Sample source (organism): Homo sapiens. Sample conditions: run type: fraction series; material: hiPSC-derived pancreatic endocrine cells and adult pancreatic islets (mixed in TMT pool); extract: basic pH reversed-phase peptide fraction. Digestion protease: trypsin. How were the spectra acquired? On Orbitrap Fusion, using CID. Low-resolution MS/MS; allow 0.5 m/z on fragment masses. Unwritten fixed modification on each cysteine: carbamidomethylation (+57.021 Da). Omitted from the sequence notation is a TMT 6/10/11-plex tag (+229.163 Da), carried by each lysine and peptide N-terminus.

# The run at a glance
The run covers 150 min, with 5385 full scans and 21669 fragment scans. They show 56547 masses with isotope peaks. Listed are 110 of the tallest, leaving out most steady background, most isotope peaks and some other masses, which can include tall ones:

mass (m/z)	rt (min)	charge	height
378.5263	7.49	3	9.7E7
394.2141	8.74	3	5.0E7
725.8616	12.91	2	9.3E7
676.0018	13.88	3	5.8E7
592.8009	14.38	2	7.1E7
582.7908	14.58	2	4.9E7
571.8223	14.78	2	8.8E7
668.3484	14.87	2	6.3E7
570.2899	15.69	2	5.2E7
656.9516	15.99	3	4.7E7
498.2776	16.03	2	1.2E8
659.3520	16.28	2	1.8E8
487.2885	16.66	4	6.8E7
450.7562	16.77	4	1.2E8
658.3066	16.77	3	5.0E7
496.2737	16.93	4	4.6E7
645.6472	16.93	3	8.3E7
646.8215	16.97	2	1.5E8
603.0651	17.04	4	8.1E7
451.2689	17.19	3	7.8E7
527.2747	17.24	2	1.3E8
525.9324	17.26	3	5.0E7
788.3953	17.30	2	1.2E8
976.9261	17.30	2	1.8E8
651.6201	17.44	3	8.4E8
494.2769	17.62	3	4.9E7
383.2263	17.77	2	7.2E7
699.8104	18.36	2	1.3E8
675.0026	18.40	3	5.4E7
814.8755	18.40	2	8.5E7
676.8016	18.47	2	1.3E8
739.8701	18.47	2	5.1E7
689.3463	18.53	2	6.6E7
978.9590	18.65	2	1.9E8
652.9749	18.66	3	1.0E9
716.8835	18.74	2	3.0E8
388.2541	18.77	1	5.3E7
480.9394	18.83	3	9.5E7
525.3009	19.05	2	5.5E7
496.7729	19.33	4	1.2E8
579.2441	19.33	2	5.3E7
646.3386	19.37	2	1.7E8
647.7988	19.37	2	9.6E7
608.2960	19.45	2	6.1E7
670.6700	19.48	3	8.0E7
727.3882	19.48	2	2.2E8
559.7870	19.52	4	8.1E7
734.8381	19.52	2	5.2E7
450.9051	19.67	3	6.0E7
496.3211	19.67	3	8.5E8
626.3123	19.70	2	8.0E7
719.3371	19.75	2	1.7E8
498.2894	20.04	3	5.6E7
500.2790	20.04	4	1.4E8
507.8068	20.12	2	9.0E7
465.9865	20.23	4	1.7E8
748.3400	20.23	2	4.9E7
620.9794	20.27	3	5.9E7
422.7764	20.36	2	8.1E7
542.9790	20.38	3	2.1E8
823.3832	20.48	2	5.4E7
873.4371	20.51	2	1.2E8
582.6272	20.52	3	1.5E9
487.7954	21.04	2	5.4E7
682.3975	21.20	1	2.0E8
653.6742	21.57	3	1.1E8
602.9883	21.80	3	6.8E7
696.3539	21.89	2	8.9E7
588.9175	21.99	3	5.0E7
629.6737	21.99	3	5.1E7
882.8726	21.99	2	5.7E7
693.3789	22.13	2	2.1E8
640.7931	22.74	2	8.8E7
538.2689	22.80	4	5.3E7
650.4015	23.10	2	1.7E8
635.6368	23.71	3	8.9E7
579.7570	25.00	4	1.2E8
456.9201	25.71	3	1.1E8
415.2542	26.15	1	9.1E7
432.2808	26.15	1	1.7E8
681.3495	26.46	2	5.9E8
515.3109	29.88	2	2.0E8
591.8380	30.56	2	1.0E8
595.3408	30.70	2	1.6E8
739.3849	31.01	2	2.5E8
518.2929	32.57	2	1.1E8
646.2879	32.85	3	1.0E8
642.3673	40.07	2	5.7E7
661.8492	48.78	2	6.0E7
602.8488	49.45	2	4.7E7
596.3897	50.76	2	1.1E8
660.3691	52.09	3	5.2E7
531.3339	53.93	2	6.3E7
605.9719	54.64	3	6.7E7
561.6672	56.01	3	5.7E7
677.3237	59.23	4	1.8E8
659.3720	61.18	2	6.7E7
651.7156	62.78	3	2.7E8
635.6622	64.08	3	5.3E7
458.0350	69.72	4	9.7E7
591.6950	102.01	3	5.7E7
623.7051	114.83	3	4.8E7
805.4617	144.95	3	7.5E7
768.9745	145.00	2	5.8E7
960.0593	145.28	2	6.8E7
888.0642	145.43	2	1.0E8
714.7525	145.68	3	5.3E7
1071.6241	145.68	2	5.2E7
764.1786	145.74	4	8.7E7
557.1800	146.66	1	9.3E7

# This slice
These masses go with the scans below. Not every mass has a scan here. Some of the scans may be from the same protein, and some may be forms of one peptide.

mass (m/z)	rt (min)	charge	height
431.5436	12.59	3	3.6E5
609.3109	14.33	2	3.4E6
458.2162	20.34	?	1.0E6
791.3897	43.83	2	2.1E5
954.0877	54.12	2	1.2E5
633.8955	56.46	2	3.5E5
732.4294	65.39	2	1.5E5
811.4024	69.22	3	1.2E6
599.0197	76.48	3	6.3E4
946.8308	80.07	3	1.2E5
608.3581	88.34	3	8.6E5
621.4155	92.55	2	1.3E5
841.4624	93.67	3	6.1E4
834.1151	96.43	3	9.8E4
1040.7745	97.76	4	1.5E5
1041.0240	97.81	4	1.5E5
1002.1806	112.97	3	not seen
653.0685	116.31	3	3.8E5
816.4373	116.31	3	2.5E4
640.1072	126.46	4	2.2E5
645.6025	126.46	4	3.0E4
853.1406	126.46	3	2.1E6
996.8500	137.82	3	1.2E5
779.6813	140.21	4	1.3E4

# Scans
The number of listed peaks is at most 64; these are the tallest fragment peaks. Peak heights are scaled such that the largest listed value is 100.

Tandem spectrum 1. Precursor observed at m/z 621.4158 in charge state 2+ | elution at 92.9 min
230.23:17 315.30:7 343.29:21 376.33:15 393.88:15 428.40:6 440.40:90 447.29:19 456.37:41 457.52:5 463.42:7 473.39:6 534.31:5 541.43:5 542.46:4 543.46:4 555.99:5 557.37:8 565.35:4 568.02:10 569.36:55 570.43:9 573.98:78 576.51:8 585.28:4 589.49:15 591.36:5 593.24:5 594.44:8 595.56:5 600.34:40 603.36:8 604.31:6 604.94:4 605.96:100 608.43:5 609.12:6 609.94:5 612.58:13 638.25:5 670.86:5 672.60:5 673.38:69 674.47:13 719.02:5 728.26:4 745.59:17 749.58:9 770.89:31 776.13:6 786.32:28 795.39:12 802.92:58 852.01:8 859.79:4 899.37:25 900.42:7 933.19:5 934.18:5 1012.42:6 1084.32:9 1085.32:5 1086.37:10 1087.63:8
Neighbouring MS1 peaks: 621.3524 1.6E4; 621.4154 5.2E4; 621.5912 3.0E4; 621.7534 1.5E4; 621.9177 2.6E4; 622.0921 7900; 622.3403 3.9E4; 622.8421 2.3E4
Fragment matches: 673.38 -> y4, 569.36 -> b3, 456.37 -> b2, 786.32 -> y5, 899.37 -> y6, 343.29 -> b1, 447.29 -> y2, 376.33 -> y1, 393.88 -> y5^2+, 612.58 -> p-H2O^2+, 674.47 -> y4 13C, 795.39 -> b5, 570.43 -> b3 13C, 576.51 -> y3, 315.30 -> a1, 900.42 -> y6 13C, 428.40 -> a2, 457.52 -> b2 13C, 541.43 -> a3
Call: LILPEAK, probability 0.99
Protein: Obscurin-like protein 1 (OBSL1, O75147)

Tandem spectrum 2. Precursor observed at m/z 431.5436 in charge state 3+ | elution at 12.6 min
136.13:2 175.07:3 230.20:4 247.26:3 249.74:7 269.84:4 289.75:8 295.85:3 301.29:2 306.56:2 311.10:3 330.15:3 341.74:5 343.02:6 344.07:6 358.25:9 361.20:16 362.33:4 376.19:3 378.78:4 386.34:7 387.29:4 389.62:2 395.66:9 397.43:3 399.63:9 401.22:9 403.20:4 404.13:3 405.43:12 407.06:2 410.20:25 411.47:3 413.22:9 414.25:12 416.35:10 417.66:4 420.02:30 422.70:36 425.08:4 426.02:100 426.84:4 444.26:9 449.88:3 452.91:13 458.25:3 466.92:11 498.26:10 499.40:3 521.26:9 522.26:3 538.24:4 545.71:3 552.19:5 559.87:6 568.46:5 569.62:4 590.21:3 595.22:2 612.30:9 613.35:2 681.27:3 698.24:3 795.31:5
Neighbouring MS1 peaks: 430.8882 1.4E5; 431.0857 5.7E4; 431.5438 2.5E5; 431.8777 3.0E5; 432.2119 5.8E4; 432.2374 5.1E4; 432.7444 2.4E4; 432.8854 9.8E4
Fragment matches: 361.20 -> y2, 466.92 -> b5^2+, 498.26 -> y3, 521.26 -> b2, 358.25 -> b1, 612.30 -> y4, 559.87 -> b6^2+, 795.31 -> b4, 362.33 -> y2 13C, 681.27 -> b3, 175.07 -> y1, 499.40 -> y3 13C, 522.26 -> b2 13C, 136.13 -> Imm-Y, 613.35 -> y4 13C
Call: QYCNHWR, probability 0.99
Protein: Alpha-galactosidase A (GLA, P06280)

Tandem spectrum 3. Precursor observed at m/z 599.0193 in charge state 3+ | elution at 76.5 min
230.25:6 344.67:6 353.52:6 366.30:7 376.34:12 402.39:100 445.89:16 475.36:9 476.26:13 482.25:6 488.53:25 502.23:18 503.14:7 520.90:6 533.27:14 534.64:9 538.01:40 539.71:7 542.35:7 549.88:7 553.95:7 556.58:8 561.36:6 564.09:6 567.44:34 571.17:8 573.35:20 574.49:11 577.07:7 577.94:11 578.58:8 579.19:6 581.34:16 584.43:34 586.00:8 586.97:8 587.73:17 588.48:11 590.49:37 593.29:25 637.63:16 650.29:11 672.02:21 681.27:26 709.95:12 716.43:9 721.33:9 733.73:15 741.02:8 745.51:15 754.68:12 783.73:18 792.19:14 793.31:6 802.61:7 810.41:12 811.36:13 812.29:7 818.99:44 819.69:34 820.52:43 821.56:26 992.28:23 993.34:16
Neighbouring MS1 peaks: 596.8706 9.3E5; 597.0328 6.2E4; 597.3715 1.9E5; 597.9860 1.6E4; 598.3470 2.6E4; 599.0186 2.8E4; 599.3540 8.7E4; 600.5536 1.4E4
Fragment matches: 402.39 -> b3^2+, 538.01 -> b6^2+, 681.27 -> b10^2+, 672.02 -> b10-H2O^2+, 573.35 -> b7^2+, 502.23 -> b5^2+, 445.89 -> b4^2+, 637.63 -> b9^2+, 745.51 -> b11-H2O^2+, 811.36 -> b12^2+, 754.68 -> b11^2+, 650.29 -> y6, 721.33 -> y7, 344.67 -> b2^2+
Call: TKDSLAAGASFLR, probability 0.99
Protein: Low-density lipoprotein receptor-related protein 11 (LRP11, Q86VZ4)

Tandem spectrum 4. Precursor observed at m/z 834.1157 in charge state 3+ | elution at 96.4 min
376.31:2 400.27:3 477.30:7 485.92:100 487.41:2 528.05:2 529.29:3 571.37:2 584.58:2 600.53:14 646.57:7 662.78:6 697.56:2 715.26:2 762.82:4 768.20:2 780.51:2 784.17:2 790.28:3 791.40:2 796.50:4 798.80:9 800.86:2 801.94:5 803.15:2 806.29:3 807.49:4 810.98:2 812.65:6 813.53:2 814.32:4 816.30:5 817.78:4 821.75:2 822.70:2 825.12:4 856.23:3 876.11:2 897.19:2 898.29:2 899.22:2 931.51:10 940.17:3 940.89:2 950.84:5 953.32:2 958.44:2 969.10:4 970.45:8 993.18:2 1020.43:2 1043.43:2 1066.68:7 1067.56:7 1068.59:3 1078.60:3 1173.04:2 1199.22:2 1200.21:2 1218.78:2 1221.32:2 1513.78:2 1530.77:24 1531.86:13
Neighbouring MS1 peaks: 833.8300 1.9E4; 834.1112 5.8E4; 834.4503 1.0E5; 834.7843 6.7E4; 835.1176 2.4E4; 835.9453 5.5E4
Fragment matches: 485.92 -> y8^2+, 1530.77 -> b14, 600.53 -> b4, 1531.86 -> b14 13C, 970.45 -> y8, 1067.56 -> y9-H2O, 816.30 -> y6, 814.32 -> b15^2+, 400.27 -> y3, 1078.60 -> y21^2+, 529.29 -> b3
Call: DALAPPQANGGPPDPGFLRPQR, probability 0.99
Protein: Myotubularin-related protein 5 (SBF1, O95248)

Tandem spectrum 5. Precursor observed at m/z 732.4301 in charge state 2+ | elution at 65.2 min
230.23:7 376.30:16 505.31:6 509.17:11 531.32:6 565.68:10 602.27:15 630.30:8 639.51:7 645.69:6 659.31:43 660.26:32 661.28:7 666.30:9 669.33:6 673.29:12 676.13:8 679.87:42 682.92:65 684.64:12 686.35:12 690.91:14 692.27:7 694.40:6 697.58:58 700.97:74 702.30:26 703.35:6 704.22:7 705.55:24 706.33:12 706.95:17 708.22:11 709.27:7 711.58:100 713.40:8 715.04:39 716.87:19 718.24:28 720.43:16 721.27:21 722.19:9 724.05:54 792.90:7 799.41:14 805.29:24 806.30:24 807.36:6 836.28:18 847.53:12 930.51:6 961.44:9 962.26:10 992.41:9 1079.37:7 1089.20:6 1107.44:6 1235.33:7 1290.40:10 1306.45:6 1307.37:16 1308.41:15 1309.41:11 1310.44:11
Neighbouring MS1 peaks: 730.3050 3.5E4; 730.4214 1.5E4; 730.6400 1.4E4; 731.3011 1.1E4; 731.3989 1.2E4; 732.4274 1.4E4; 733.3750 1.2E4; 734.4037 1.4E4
Fragment matches: -
Call: unassigned

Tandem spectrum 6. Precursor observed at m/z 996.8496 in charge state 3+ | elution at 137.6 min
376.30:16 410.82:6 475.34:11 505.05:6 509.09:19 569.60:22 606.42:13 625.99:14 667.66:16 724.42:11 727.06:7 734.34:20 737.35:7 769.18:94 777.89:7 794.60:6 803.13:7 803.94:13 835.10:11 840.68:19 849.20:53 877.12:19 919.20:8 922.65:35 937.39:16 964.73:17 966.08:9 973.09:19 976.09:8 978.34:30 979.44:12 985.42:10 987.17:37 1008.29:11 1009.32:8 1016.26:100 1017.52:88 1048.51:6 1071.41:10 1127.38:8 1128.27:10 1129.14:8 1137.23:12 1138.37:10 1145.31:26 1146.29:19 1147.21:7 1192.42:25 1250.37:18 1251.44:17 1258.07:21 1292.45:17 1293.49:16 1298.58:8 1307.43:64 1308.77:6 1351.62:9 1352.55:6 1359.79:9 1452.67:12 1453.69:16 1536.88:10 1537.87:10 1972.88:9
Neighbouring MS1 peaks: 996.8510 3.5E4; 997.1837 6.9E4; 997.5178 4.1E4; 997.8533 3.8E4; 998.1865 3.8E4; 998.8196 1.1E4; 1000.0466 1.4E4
Fragment matches: 1016.26 -> y7, 769.18 -> b12^2+, 1017.52 -> y16-H2O^2+, 1307.43 -> b21^2+, 849.20 -> b13^2+, 987.17 -> b15^2+, 922.65 -> b14^2+, 978.34 -> b15-NH3^2+ or b15-H2O^2+, 1145.31 -> y8, 1192.42 -> b19^2+, 569.60 -> b8^2+, 1258.07 -> b20^2+, 734.34 -> y4, 1146.29 -> y8 13C, 1250.37 -> b9, 1251.44 -> b9 13C, 1292.45 -> y9, 937.39 -> b6, 376.30 -> y1, 1293.49 -> y9 13C, 625.99 -> b9^2+, 606.42 -> y3, 1452.67 -> y10, 1137.23 -> b8, 475.34 -> y2, 724.42 -> b11-H2O^2+, 1008.29 -> b7, 1128.27 -> b18^2+ or y8-NH3, 1138.37 -> b8 13C, 1071.41 -> b17^2+, 1972.88 -> b15, 1351.62 -> b10, 1009.32 -> b7 13C, 919.20 -> y6, 1127.38 -> y8-H2O, 727.06 -> y10^2+, 737.35 -> b4, 505.05 -> b7^2+, 1352.55 -> b10 13C
Call: HEQLTVAEITNACFEPANQMVK, probability 0.99
Protein: Tubulin alpha-1C chain (TUBA1C, Q9BQE3)

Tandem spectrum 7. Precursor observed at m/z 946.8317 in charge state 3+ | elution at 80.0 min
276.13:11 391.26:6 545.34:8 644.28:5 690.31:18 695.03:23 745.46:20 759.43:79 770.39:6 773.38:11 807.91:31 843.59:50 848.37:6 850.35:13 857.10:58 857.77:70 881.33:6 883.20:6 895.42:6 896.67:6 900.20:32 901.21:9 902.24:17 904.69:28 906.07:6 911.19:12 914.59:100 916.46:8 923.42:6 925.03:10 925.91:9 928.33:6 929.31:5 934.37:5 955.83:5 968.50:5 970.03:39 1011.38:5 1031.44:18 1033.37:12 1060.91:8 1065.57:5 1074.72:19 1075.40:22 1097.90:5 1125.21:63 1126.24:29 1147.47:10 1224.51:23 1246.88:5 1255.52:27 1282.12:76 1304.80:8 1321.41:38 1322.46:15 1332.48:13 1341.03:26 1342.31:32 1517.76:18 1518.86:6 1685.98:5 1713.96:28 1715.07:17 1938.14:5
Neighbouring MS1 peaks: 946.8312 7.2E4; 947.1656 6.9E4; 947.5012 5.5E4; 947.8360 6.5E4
Fragment matches: 759.43 -> b9^2+, 1282.12 -> b19^2+, 857.77 -> b11^2+, 1125.21 -> y10, 970.03 -> b13^2+, 1321.41 -> y12, 900.20 -> y8, 807.91 -> b10^2+, 1126.24 -> y10 13C, 904.69 -> y14^2+, 1713.96 -> b11, 1255.52 -> y20^2+, 1224.51 -> y11, 695.03 -> b8^2+, 1075.40 -> b15^2+, 745.46 -> a5, 1031.44 -> b7, 690.31 -> y6, 1517.76 -> b9, 902.24 -> b6, 1715.07 -> b11 13C, 1322.46 -> y12 13C, 1332.48 -> b20^2+, 1033.37 -> y16^2+, 276.13 -> y2, 773.38 -> b5, 1147.47 -> y18^2+, 901.21 -> y8 13C, 545.34 -> b3, 1518.86 -> b9 13C, 883.20 -> y8-NH3, 391.26 -> y3, 848.37 -> b11-H2O^2+, 906.07 -> b12^2+, 895.42 -> y14-H2O^2+, 1097.90 -> y17^2+, 1011.38 -> y9-NH3, 644.28 -> b4
Call: VSEVEEEKEPVPQPLPSDDTR, probability 0.99
Protein: U4/U6.U5 tri-snRNP-associated protein 1 (SART1, O43290)

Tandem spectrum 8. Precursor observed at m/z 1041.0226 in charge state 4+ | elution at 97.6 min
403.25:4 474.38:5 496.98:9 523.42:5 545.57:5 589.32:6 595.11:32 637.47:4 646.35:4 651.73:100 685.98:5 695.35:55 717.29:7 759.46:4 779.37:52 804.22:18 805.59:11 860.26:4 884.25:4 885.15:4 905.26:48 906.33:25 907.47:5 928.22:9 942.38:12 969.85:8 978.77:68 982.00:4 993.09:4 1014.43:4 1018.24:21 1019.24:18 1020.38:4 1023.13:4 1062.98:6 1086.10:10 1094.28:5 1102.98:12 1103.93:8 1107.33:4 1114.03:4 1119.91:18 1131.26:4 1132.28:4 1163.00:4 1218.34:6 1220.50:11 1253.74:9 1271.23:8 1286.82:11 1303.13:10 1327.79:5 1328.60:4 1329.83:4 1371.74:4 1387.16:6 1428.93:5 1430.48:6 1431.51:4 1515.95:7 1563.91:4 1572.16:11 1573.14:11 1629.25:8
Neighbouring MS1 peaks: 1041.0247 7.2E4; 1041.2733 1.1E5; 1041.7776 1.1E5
Fragment matches: 651.73 -> b10^2+, 978.77 -> b17^2+, 695.35 -> b11^2+, 779.37 -> b13^2+, 905.26 -> y8, 595.11 -> b9^2+, 906.33 -> y8 13C, 1018.24 -> y9, 804.22 -> y7 or b5, 1119.91 -> b20^2+, 1102.98 -> y21^2+, 1220.50 -> b22^2+, 1572.16 -> b29^2+, 1303.13 -> y25^2+, 928.22 -> b16^2+, 496.98 -> b7^2+, 969.85 -> b17-H2O^2+, 1271.23 -> b23^2+, 1430.48 -> y28^2+, 589.32 -> y5, 1062.98 -> b19^2+, 1218.34 -> y11, 1387.16 -> y27^2+, 1131.26 -> y10
Call: RPSFSSTPVISPAPN[+0.9840]STPANSNTNSNSSLITSQDAVER, probability 0.20 or R[+0.9840]PSFSSTPVISPAPNSTPANSNTNSNSSLITSQDAVER, probability 0.10
Same sequence; the site is what is uncertain.
Protein: Protein strawberry notch homolog 1 (SBNO1, A3KN83), if the peptide is right

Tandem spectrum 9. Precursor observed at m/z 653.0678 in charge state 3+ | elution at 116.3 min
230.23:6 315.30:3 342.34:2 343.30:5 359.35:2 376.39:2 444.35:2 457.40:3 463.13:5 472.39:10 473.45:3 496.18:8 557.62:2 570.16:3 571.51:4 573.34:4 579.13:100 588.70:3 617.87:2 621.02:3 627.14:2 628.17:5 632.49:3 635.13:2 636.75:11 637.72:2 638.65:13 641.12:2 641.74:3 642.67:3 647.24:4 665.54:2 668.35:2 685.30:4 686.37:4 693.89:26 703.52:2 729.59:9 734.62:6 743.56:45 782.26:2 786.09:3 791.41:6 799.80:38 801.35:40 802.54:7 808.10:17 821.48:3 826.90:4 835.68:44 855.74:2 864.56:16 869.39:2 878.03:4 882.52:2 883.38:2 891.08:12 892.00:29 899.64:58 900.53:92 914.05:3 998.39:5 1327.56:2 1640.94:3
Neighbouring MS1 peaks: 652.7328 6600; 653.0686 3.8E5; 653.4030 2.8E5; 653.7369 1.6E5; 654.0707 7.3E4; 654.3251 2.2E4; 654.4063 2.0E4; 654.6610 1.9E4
Fragment matches: 579.13 -> y8^2+, 743.56 -> y11^2+ or b9^2+, 835.68 -> b11^2+, 801.35 -> b5, 799.80 -> b10^2+, 892.00 -> b12^2+, 693.89 -> b8^2+, 808.10 -> y12^2+, 636.75 -> y9^2+ or b7^2+, 472.39 -> y4 or b2, 496.18 -> y11^3+, 802.54 -> b5 13C, 571.51 -> y5, 573.34 -> b3, 647.24 -> p-H2O^3+, 315.30 -> a1, 359.35 -> y3, 444.35 -> a2
Call: LETLDKNNVLAIR, probability 0.99
Protein: Olfactomedin-4 (OLFM4, Q6UX06)

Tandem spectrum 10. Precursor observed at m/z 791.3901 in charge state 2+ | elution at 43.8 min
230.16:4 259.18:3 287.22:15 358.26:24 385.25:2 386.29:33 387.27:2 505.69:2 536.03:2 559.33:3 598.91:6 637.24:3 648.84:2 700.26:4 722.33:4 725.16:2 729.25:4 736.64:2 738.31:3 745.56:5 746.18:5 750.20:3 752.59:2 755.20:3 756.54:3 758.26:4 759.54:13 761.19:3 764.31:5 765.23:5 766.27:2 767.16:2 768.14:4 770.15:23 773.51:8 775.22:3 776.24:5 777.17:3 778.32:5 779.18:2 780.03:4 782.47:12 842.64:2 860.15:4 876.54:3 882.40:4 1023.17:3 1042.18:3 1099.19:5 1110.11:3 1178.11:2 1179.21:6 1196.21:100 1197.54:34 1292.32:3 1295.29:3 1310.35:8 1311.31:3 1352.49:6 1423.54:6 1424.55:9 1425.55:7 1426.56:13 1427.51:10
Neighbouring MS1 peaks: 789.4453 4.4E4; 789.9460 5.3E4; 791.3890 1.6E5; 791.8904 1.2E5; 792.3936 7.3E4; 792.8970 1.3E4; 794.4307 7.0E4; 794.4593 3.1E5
Fragment matches: 1196.21 -> y10, 1197.54 -> b9, 386.29 -> b2, 358.26 -> a2, 287.22 -> b1, 782.47 -> p-H2O^2+, 1310.35 -> b10, 722.33 -> y6, 882.40 -> y7, 860.15 -> b6, 700.26 -> b5, 259.18 -> a1, 1311.31 -> b10 13C, 1023.17 -> b7, 559.33 -> y5, 385.25 -> y3, 387.27 -> b2 13C
Call: GVPGCCYSSLPR, probability 0.99
Protein: Insulin receptor substrate 2 (IRS2, Q9Y4H2)

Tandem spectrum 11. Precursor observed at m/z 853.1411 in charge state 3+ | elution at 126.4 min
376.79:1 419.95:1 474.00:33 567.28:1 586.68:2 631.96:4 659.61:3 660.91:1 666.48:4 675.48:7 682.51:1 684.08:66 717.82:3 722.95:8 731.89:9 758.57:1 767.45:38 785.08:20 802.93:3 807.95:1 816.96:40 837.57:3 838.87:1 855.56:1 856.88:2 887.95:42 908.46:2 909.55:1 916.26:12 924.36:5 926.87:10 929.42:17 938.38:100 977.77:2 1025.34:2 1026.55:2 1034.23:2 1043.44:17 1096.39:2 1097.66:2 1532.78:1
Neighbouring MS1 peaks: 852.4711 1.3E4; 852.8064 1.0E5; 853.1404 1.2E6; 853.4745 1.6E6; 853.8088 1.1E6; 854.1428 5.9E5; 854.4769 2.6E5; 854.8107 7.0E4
Fragment matches: 938.38 -> b16^2+, 929.42 -> b16-H2O^2+, 1043.44 -> b18^2+, 926.87 -> y7, 837.57 -> y6-H2O, 659.61 -> b4, 1034.23 -> b18-H2O^2+
Call: RGTDECAIESIAVAATPIPK, probability 0.90
Protein: Dipeptidyl peptidase 1 (CTSC, P53634)

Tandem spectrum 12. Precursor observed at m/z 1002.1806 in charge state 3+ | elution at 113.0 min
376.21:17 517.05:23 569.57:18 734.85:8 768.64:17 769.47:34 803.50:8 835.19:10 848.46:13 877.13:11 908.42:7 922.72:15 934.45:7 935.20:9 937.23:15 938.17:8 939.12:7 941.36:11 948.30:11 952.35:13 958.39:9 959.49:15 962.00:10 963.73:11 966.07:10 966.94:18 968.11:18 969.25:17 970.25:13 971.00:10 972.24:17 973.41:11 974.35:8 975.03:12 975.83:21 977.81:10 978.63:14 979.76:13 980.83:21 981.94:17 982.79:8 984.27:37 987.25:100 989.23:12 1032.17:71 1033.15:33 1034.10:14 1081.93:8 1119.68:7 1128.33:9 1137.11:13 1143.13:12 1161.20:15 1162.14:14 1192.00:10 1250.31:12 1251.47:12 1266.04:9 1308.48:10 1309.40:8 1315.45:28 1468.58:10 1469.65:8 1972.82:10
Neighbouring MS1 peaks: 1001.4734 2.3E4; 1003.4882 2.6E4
Compared with scan 6, this peptide measures about 15.99 Da heavier. Shared peaks include that scan's b6, b9, b14^2+, b15, b15^2+ and b19^2+. Shifted by that mass, divided by the ion's charge: scan 6's b21^2+ to 1315.45, y6 to 935.20, y7 to 1032.17, y8 to 1161.20, y9 to 1308.48.
Fragment matches: 987.25 -> b15^2+, 1032.17 -> y7, 1033.15 -> y7 13C, 1315.45 -> b21^2+, 768.64 -> b12^2+, 937.23 -> b6, 1161.20 -> y8, 922.72 -> b14^2+, 848.46 -> b13^2+, 1250.31 -> b9, 1468.58 -> y10, 1192.00 -> b19^2+, 977.81 -> b15-H2O^2+, 1972.82 -> b15, 1308.48 -> y9, 935.20 -> y6, 1128.33 -> b18^2+, 734.85 -> y10^2+, 1309.40 -> y9 13C, 1469.65 -> y10 13C, 938.17 -> b6 13C, 934.45 -> y14^2+
Call: HEQLTVAEITNACFEPANQM[+15.9949]VK, probability 0.95
Protein: Tubulin alpha-1C chain (TUBA1C, Q9BQE3)

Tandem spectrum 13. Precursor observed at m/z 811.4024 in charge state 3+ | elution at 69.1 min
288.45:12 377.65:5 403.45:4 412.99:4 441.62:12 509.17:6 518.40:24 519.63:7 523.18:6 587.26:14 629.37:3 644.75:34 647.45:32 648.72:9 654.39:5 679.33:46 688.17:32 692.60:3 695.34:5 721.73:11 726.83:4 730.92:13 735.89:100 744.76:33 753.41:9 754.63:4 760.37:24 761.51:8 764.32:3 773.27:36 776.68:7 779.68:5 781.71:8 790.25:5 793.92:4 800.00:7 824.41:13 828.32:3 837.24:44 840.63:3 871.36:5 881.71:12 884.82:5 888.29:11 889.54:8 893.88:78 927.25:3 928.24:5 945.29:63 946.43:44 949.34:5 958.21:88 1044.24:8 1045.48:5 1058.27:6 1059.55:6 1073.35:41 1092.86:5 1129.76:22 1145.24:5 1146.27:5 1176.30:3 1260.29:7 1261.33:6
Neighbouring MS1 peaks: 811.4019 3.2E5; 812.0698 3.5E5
Fragment matches: 958.21 -> b16^2+, 893.88 -> b15^2+, 945.29 -> y8, 837.24 -> b14^2+, 946.43 -> y8 13C, 1073.35 -> b18^2+, 773.27 -> b13^2+, 644.75 -> b10^2+, 744.76 -> b12^2+, 647.45 -> y5, 688.17 -> b11^2+, 760.37 -> y6, 518.40 -> y4, 1129.76 -> b19^2+, 587.26 -> b9^2+, 824.41 -> b6, 288.45 -> y2, 881.71 -> b7 or y16-NH3^2+, 441.62 -> b7^2+, 888.29 -> y7, 753.41 -> b5, 761.51 -> y6 13C, 776.68 -> y13^2+, 654.39 -> b4, 871.36 -> y7-NH3, 629.37 -> y5-H2O, 840.63 -> y15^2+
Call: HSAEVAGYQDSIGQLEN[+0.9840]DLR, probability 0.95
Protein: Alpha-internexin (INA, Q16352)

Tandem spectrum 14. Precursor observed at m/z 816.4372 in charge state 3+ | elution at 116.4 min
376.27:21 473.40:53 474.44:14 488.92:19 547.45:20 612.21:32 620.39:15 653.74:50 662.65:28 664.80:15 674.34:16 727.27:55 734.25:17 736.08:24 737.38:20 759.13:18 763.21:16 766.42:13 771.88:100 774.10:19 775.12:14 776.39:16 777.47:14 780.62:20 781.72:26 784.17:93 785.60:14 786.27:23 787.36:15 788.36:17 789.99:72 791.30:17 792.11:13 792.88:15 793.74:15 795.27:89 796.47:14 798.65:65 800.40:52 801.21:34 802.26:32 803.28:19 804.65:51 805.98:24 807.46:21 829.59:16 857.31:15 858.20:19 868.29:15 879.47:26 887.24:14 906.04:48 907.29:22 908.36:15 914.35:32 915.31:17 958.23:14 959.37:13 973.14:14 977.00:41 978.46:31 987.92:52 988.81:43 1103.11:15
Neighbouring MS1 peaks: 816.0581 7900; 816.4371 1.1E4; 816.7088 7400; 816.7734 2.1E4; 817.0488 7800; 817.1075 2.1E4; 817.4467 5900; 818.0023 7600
Fragment matches: 771.88 -> b12^2+, 727.27 -> y11^2+, 473.40 -> y2, 987.92 -> b16^2+, 612.21 -> b9^2+, 914.35 -> b15^2+, 662.65 -> b10^2+, 736.08 -> b11^2+, 376.27 -> y1, 737.38 -> b4, 547.45 -> b8^2+, 791.30 -> y5, 734.25 -> y4, 620.39 -> y3, 857.31 -> b14^2+, 474.44 -> y2 13C
Call: EQLHVSAVETFAN[+0.9840]GNFPK, probability 0.60
Protein: Tetratricopeptide repeat protein 38 (TTC38, Q5R3I4), if the peptide is right

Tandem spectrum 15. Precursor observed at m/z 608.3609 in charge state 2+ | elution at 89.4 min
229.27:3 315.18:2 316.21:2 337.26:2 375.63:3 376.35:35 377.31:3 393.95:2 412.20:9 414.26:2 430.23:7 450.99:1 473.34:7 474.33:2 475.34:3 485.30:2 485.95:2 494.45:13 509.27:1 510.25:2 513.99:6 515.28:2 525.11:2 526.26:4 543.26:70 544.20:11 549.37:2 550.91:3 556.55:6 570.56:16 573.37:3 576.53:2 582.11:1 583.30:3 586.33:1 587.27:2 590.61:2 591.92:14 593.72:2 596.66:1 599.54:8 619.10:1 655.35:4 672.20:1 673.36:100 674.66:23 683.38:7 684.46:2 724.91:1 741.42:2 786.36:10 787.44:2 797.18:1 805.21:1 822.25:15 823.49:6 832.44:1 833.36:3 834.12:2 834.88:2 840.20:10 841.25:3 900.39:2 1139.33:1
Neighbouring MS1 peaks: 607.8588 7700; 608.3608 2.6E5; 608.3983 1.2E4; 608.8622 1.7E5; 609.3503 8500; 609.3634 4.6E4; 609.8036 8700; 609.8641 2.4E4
Fragment matches: 376.35 -> y1, 822.25 -> b6-H2O, 544.20 -> b3 or y3, 840.20 -> b6, 786.36 -> y5, 412.20 -> b2-H2O, 599.54 -> p-H2O^2+, 473.34 -> y2, 430.23 -> b2, 377.31 -> y1 13C, 841.25 -> b6 13C, 787.44 -> y5 13C, 474.33 -> y2 13C
Call: EANQAPK, probability 0.35
Protein: Leucine-rich repeat-containing protein 59 (LRRC59, Q96AG4), if the peptide is right

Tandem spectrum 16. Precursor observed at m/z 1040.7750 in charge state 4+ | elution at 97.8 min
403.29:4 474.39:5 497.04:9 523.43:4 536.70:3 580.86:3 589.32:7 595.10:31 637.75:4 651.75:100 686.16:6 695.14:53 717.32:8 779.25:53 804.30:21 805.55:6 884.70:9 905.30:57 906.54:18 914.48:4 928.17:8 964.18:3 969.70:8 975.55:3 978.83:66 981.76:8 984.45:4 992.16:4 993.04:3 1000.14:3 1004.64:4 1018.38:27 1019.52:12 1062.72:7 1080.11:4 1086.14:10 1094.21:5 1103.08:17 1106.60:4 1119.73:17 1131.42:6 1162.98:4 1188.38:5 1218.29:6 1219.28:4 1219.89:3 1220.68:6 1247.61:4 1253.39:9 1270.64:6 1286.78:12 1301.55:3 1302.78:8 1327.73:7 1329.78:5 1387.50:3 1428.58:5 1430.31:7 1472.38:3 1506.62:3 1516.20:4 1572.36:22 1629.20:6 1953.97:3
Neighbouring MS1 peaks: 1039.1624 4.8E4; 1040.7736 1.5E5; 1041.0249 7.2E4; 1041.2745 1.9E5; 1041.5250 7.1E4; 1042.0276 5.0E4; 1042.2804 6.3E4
Fragment matches: 651.75 -> b10^2+, 978.83 -> b17^2+, 905.30 -> y8, 779.25 -> b13^2+, 695.14 -> b11^2+, 595.10 -> b9^2+, 1018.38 -> y9, 804.30 -> y7, 1103.08 -> y21^2+, 1119.73 -> b20^2+, 1019.52 -> y9 13C, 497.04 -> b7^2+, 884.70 -> b15^2+, 717.32 -> b4 or y6, 928.17 -> b16^2+, 1302.78 -> y25^2+, 589.32 -> y5, 1430.31 -> y28^2+, 1327.73 -> b24^2+, 1062.72 -> b19^2+, 1131.42 -> y10, 1270.64 -> b23^2+, 1428.58 -> b26^2+, 1162.98 -> b21^2+, 1301.55 -> b10, 1506.62 -> y14
Call: RPSFSSTPVISPAPNSTPANSNTNSNSSLITSQDAVER, probability 0.99
Protein: Protein strawberry notch homolog 1 (SBNO1, A3KN83)

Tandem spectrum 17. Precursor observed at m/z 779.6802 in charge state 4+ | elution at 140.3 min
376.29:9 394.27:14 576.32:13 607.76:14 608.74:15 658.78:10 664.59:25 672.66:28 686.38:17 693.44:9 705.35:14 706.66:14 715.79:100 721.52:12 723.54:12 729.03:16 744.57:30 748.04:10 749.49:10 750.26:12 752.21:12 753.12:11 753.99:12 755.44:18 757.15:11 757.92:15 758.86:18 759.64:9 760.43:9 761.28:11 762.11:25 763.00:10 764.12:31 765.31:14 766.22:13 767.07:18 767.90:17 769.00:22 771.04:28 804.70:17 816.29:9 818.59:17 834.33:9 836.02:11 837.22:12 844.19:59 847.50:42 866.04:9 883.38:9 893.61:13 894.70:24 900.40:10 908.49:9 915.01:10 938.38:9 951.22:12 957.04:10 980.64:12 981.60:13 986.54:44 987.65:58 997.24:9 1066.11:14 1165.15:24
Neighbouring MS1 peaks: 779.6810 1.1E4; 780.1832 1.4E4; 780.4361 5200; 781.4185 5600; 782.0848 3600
Fragment matches: 715.79 -> y13^2+, 844.19 -> b11^2+ or y15^2+, 847.50 -> b18^3+, 664.59 -> b8^2+, 1165.15 -> y21^2+, 818.59 -> y8, 705.35 -> y7, 1066.11 -> y19^2+, 394.27 -> b3^2+, 893.61 -> b12^2+, 576.32 -> y6
Call: AKEPTTQITEEVRDQLLEASAATR, probability 0.99
Protein: Inositol 1,4,5-trisphosphate-gated calcium channel ITPR1 (ITPR1, Q14643)

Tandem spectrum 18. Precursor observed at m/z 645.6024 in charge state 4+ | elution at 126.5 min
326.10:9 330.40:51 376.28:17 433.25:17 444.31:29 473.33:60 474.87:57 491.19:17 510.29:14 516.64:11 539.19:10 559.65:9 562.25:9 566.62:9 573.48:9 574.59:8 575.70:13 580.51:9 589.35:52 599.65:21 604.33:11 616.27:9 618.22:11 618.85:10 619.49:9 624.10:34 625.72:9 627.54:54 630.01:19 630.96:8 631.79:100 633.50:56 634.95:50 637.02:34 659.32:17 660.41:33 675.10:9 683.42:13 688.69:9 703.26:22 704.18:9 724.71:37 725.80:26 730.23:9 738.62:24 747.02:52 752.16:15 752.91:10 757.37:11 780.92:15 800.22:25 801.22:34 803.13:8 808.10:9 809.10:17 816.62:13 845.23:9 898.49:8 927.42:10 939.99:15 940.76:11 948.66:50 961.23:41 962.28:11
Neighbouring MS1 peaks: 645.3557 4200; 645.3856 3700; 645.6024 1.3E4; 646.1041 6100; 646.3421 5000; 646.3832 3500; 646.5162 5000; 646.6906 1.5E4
Fragment matches: -
Call: no confident match

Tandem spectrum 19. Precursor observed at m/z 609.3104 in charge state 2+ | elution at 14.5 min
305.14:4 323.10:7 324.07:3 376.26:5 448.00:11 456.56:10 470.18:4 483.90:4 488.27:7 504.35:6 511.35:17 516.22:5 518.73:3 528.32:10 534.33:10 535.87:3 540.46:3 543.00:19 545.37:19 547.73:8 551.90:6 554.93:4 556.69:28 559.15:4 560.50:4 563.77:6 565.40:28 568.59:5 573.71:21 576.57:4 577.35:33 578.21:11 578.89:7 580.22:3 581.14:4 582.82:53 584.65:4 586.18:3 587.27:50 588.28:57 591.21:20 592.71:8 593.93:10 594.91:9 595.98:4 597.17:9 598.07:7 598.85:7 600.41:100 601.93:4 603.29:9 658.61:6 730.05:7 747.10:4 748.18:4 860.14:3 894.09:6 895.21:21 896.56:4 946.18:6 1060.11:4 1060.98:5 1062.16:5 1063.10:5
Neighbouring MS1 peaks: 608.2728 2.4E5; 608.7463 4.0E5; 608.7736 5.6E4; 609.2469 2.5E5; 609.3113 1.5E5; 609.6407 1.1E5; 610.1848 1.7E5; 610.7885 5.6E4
Fragment matches: 600.41 -> p-H2O^2+, 545.37 -> b3, 488.27 -> b2, 470.18 -> b2-H2O
Call: EEGLCQPR, probability 0.90
Protein: FRAS1-related extracellular matrix protein 2 (FREM2, Q5SZK8)

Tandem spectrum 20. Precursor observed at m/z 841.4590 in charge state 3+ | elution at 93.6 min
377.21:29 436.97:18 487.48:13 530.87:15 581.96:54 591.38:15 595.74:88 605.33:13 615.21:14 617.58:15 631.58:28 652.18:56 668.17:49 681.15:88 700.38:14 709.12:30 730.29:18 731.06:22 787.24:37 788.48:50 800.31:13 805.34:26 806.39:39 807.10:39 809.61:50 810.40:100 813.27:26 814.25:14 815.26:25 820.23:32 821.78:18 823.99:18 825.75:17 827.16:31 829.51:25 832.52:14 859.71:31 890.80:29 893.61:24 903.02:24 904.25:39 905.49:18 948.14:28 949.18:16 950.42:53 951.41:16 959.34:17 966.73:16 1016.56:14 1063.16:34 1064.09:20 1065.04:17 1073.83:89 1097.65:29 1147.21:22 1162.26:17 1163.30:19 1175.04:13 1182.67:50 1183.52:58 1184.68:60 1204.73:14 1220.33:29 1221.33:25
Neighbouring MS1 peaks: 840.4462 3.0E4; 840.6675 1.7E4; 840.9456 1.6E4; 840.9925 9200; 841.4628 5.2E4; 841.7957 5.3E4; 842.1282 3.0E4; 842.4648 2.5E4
Fragment matches: 810.40 -> b12^2+, 1073.83 -> b17^2+, 581.96 -> y11^2+, 904.25 -> y8, 859.71 -> b13^2+, 709.12 -> b10^2+, 1220.33 -> y12, 377.21 -> y3, 1097.65 -> y19^2+, 805.34 -> y7, 1221.33 -> y12 13C, 903.02 -> b14^2+, 1163.30 -> y11, 825.75 -> y16^2+, 959.34 -> b15^2+, 530.87 -> b6^2+, 605.33 -> y5
Call: VGKETSELGGSDVSILDTTR, probability 0.99
Protein: E3 ubiquitin-protein ligase RNF213 (RNF213, Q63HN8)

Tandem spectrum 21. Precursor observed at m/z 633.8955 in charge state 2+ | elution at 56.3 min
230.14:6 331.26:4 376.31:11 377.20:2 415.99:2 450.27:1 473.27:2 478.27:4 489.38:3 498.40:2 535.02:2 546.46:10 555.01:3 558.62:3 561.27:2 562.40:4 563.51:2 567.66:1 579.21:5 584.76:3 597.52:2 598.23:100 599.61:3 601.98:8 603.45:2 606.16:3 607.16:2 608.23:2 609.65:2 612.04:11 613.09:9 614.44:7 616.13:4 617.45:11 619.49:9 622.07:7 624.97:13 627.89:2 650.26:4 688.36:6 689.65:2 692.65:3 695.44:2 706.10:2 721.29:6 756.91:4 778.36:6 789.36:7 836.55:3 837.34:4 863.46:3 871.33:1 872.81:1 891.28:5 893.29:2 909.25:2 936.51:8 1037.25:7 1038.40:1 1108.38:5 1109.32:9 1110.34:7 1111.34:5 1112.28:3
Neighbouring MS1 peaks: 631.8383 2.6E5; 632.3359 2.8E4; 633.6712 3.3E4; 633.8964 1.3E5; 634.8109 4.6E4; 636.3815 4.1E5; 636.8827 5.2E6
Fragment matches: 624.97 -> p-H2O^2+, 617.45 -> y4, 376.31 -> y1, 546.46 -> y3, 936.51 -> y7, 789.36 -> y6, 778.36 -> b6, 688.36 -> y5, 721.29 -> b5, 579.21 -> b3, 891.28 -> b7, 650.26 -> b4, 478.27 -> b2, 331.26 -> b1, 863.46 -> a7, 489.38 -> y2, 561.27 -> b3-H2O, 377.20 -> y1 13C
Call: TFTAAGIK, probability 0.99
Protein: Constitutive coactivator of peroxisome proliferator-activated receptor gamma (FAM120B, Q96EK7)

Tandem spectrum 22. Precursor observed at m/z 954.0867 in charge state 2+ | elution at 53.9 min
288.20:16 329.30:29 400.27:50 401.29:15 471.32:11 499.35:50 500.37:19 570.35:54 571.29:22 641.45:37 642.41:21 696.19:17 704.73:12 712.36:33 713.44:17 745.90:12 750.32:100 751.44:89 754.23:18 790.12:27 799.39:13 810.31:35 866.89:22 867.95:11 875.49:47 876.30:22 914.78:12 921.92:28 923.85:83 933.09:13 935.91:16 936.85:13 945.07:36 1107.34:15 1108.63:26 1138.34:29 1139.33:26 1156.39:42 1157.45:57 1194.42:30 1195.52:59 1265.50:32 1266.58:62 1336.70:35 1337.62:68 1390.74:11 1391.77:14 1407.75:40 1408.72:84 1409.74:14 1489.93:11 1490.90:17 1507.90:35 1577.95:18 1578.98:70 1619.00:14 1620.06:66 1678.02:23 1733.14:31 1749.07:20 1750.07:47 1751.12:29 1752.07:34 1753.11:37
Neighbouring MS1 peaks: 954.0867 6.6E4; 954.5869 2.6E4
Fragment matches: 750.32 -> y6, 570.35 -> b4, 499.35 -> b3, 400.27 -> b2, 1407.75 -> y11, 641.45 -> b5, 1336.70 -> y10, 712.36 -> b6, 1265.50 -> y9, 329.30 -> b1, 571.29 -> b4 13C, 500.37 -> b3 13C, 1577.95 -> y13, 713.44 -> b6 13C, 288.20 -> y2, 401.29 -> b2 13C, 1619.00 -> b12, 799.39 -> b7, 471.32 -> a3, 1390.74 -> b10 or y11-NH3, 1489.93 -> b11
Call: VAVAAASKPHVEIR as its M+1 isotope, probability 0.99
Protein: Cellular retinoic acid-binding protein 1 (CRABP1, P29762)

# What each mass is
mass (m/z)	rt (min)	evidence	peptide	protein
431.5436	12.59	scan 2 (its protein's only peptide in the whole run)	QYCNHWR	GLA (rests on one peptide)
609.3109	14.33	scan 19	EEGLCQPR	FREM2
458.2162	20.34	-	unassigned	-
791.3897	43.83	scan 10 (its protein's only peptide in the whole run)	GVPGCCYSSLPR	IRS2 (rests on one peptide)
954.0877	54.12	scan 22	VAVAAASKPHVEIR as its M+1 isotope	CRABP1
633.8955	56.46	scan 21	TFTAAGIK	FAM120B
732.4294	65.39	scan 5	unassigned	-
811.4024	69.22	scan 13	HSAEVAGYQDSIGQLEN[+0.9840]DLR	INA
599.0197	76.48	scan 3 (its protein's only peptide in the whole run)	TKDSLAAGASFLR	LRP11 (rests on one peptide)
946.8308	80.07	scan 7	VSEVEEEKEPVPQPLPSDDTR	SART1
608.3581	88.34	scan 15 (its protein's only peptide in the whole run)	EANQAPK (only a guess)	LRRC59, if the peptide is right (rests on one peptide)
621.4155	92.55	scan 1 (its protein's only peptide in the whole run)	LILPEAK	OBSL1 (rests on one peptide)
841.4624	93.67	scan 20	VGKETSELGGSDVSILDTTR	RNF213
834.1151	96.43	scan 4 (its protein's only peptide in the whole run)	DALAPPQANGGPPDPGFLRPQR	SBF1 (rests on one peptide)
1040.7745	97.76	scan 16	RPSFSSTPVISPAPNSTPANSNTNSNSSLITSQDAVER	SBNO1
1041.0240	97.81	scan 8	RPSFSSTPVISPAPN[+0.9840]STPANSNTNSNSSLITSQDAVER (only a guess)	SBNO1, if the peptide is right
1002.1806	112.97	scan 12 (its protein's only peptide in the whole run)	HEQLTVAEITNACFEPANQM[+15.9949]VK	TUBA1C (rests on one peptide)
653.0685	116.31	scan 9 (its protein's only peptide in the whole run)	LETLDKNNVLAIR	OLFM4 (rests on one peptide)
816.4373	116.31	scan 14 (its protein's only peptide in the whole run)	EQLHVSAVETFAN[+0.9840]GNFPK (uncertain)	TTC38, if the peptide is right (rests on one peptide)
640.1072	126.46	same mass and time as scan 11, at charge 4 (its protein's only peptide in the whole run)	RGTDECAIESIAVAATPIPK	CTSC (rests on one peptide)
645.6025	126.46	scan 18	unassigned	-
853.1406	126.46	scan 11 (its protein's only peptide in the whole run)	RGTDECAIESIAVAATPIPK	CTSC (rests on one peptide)
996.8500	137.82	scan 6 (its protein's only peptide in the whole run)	HEQLTVAEITNACFEPANQMVK	TUBA1C (rests on one peptide)
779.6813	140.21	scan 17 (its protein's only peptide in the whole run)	AKEPTTQITEEVRDQLLEASAATR	ITPR1 (rests on one peptide)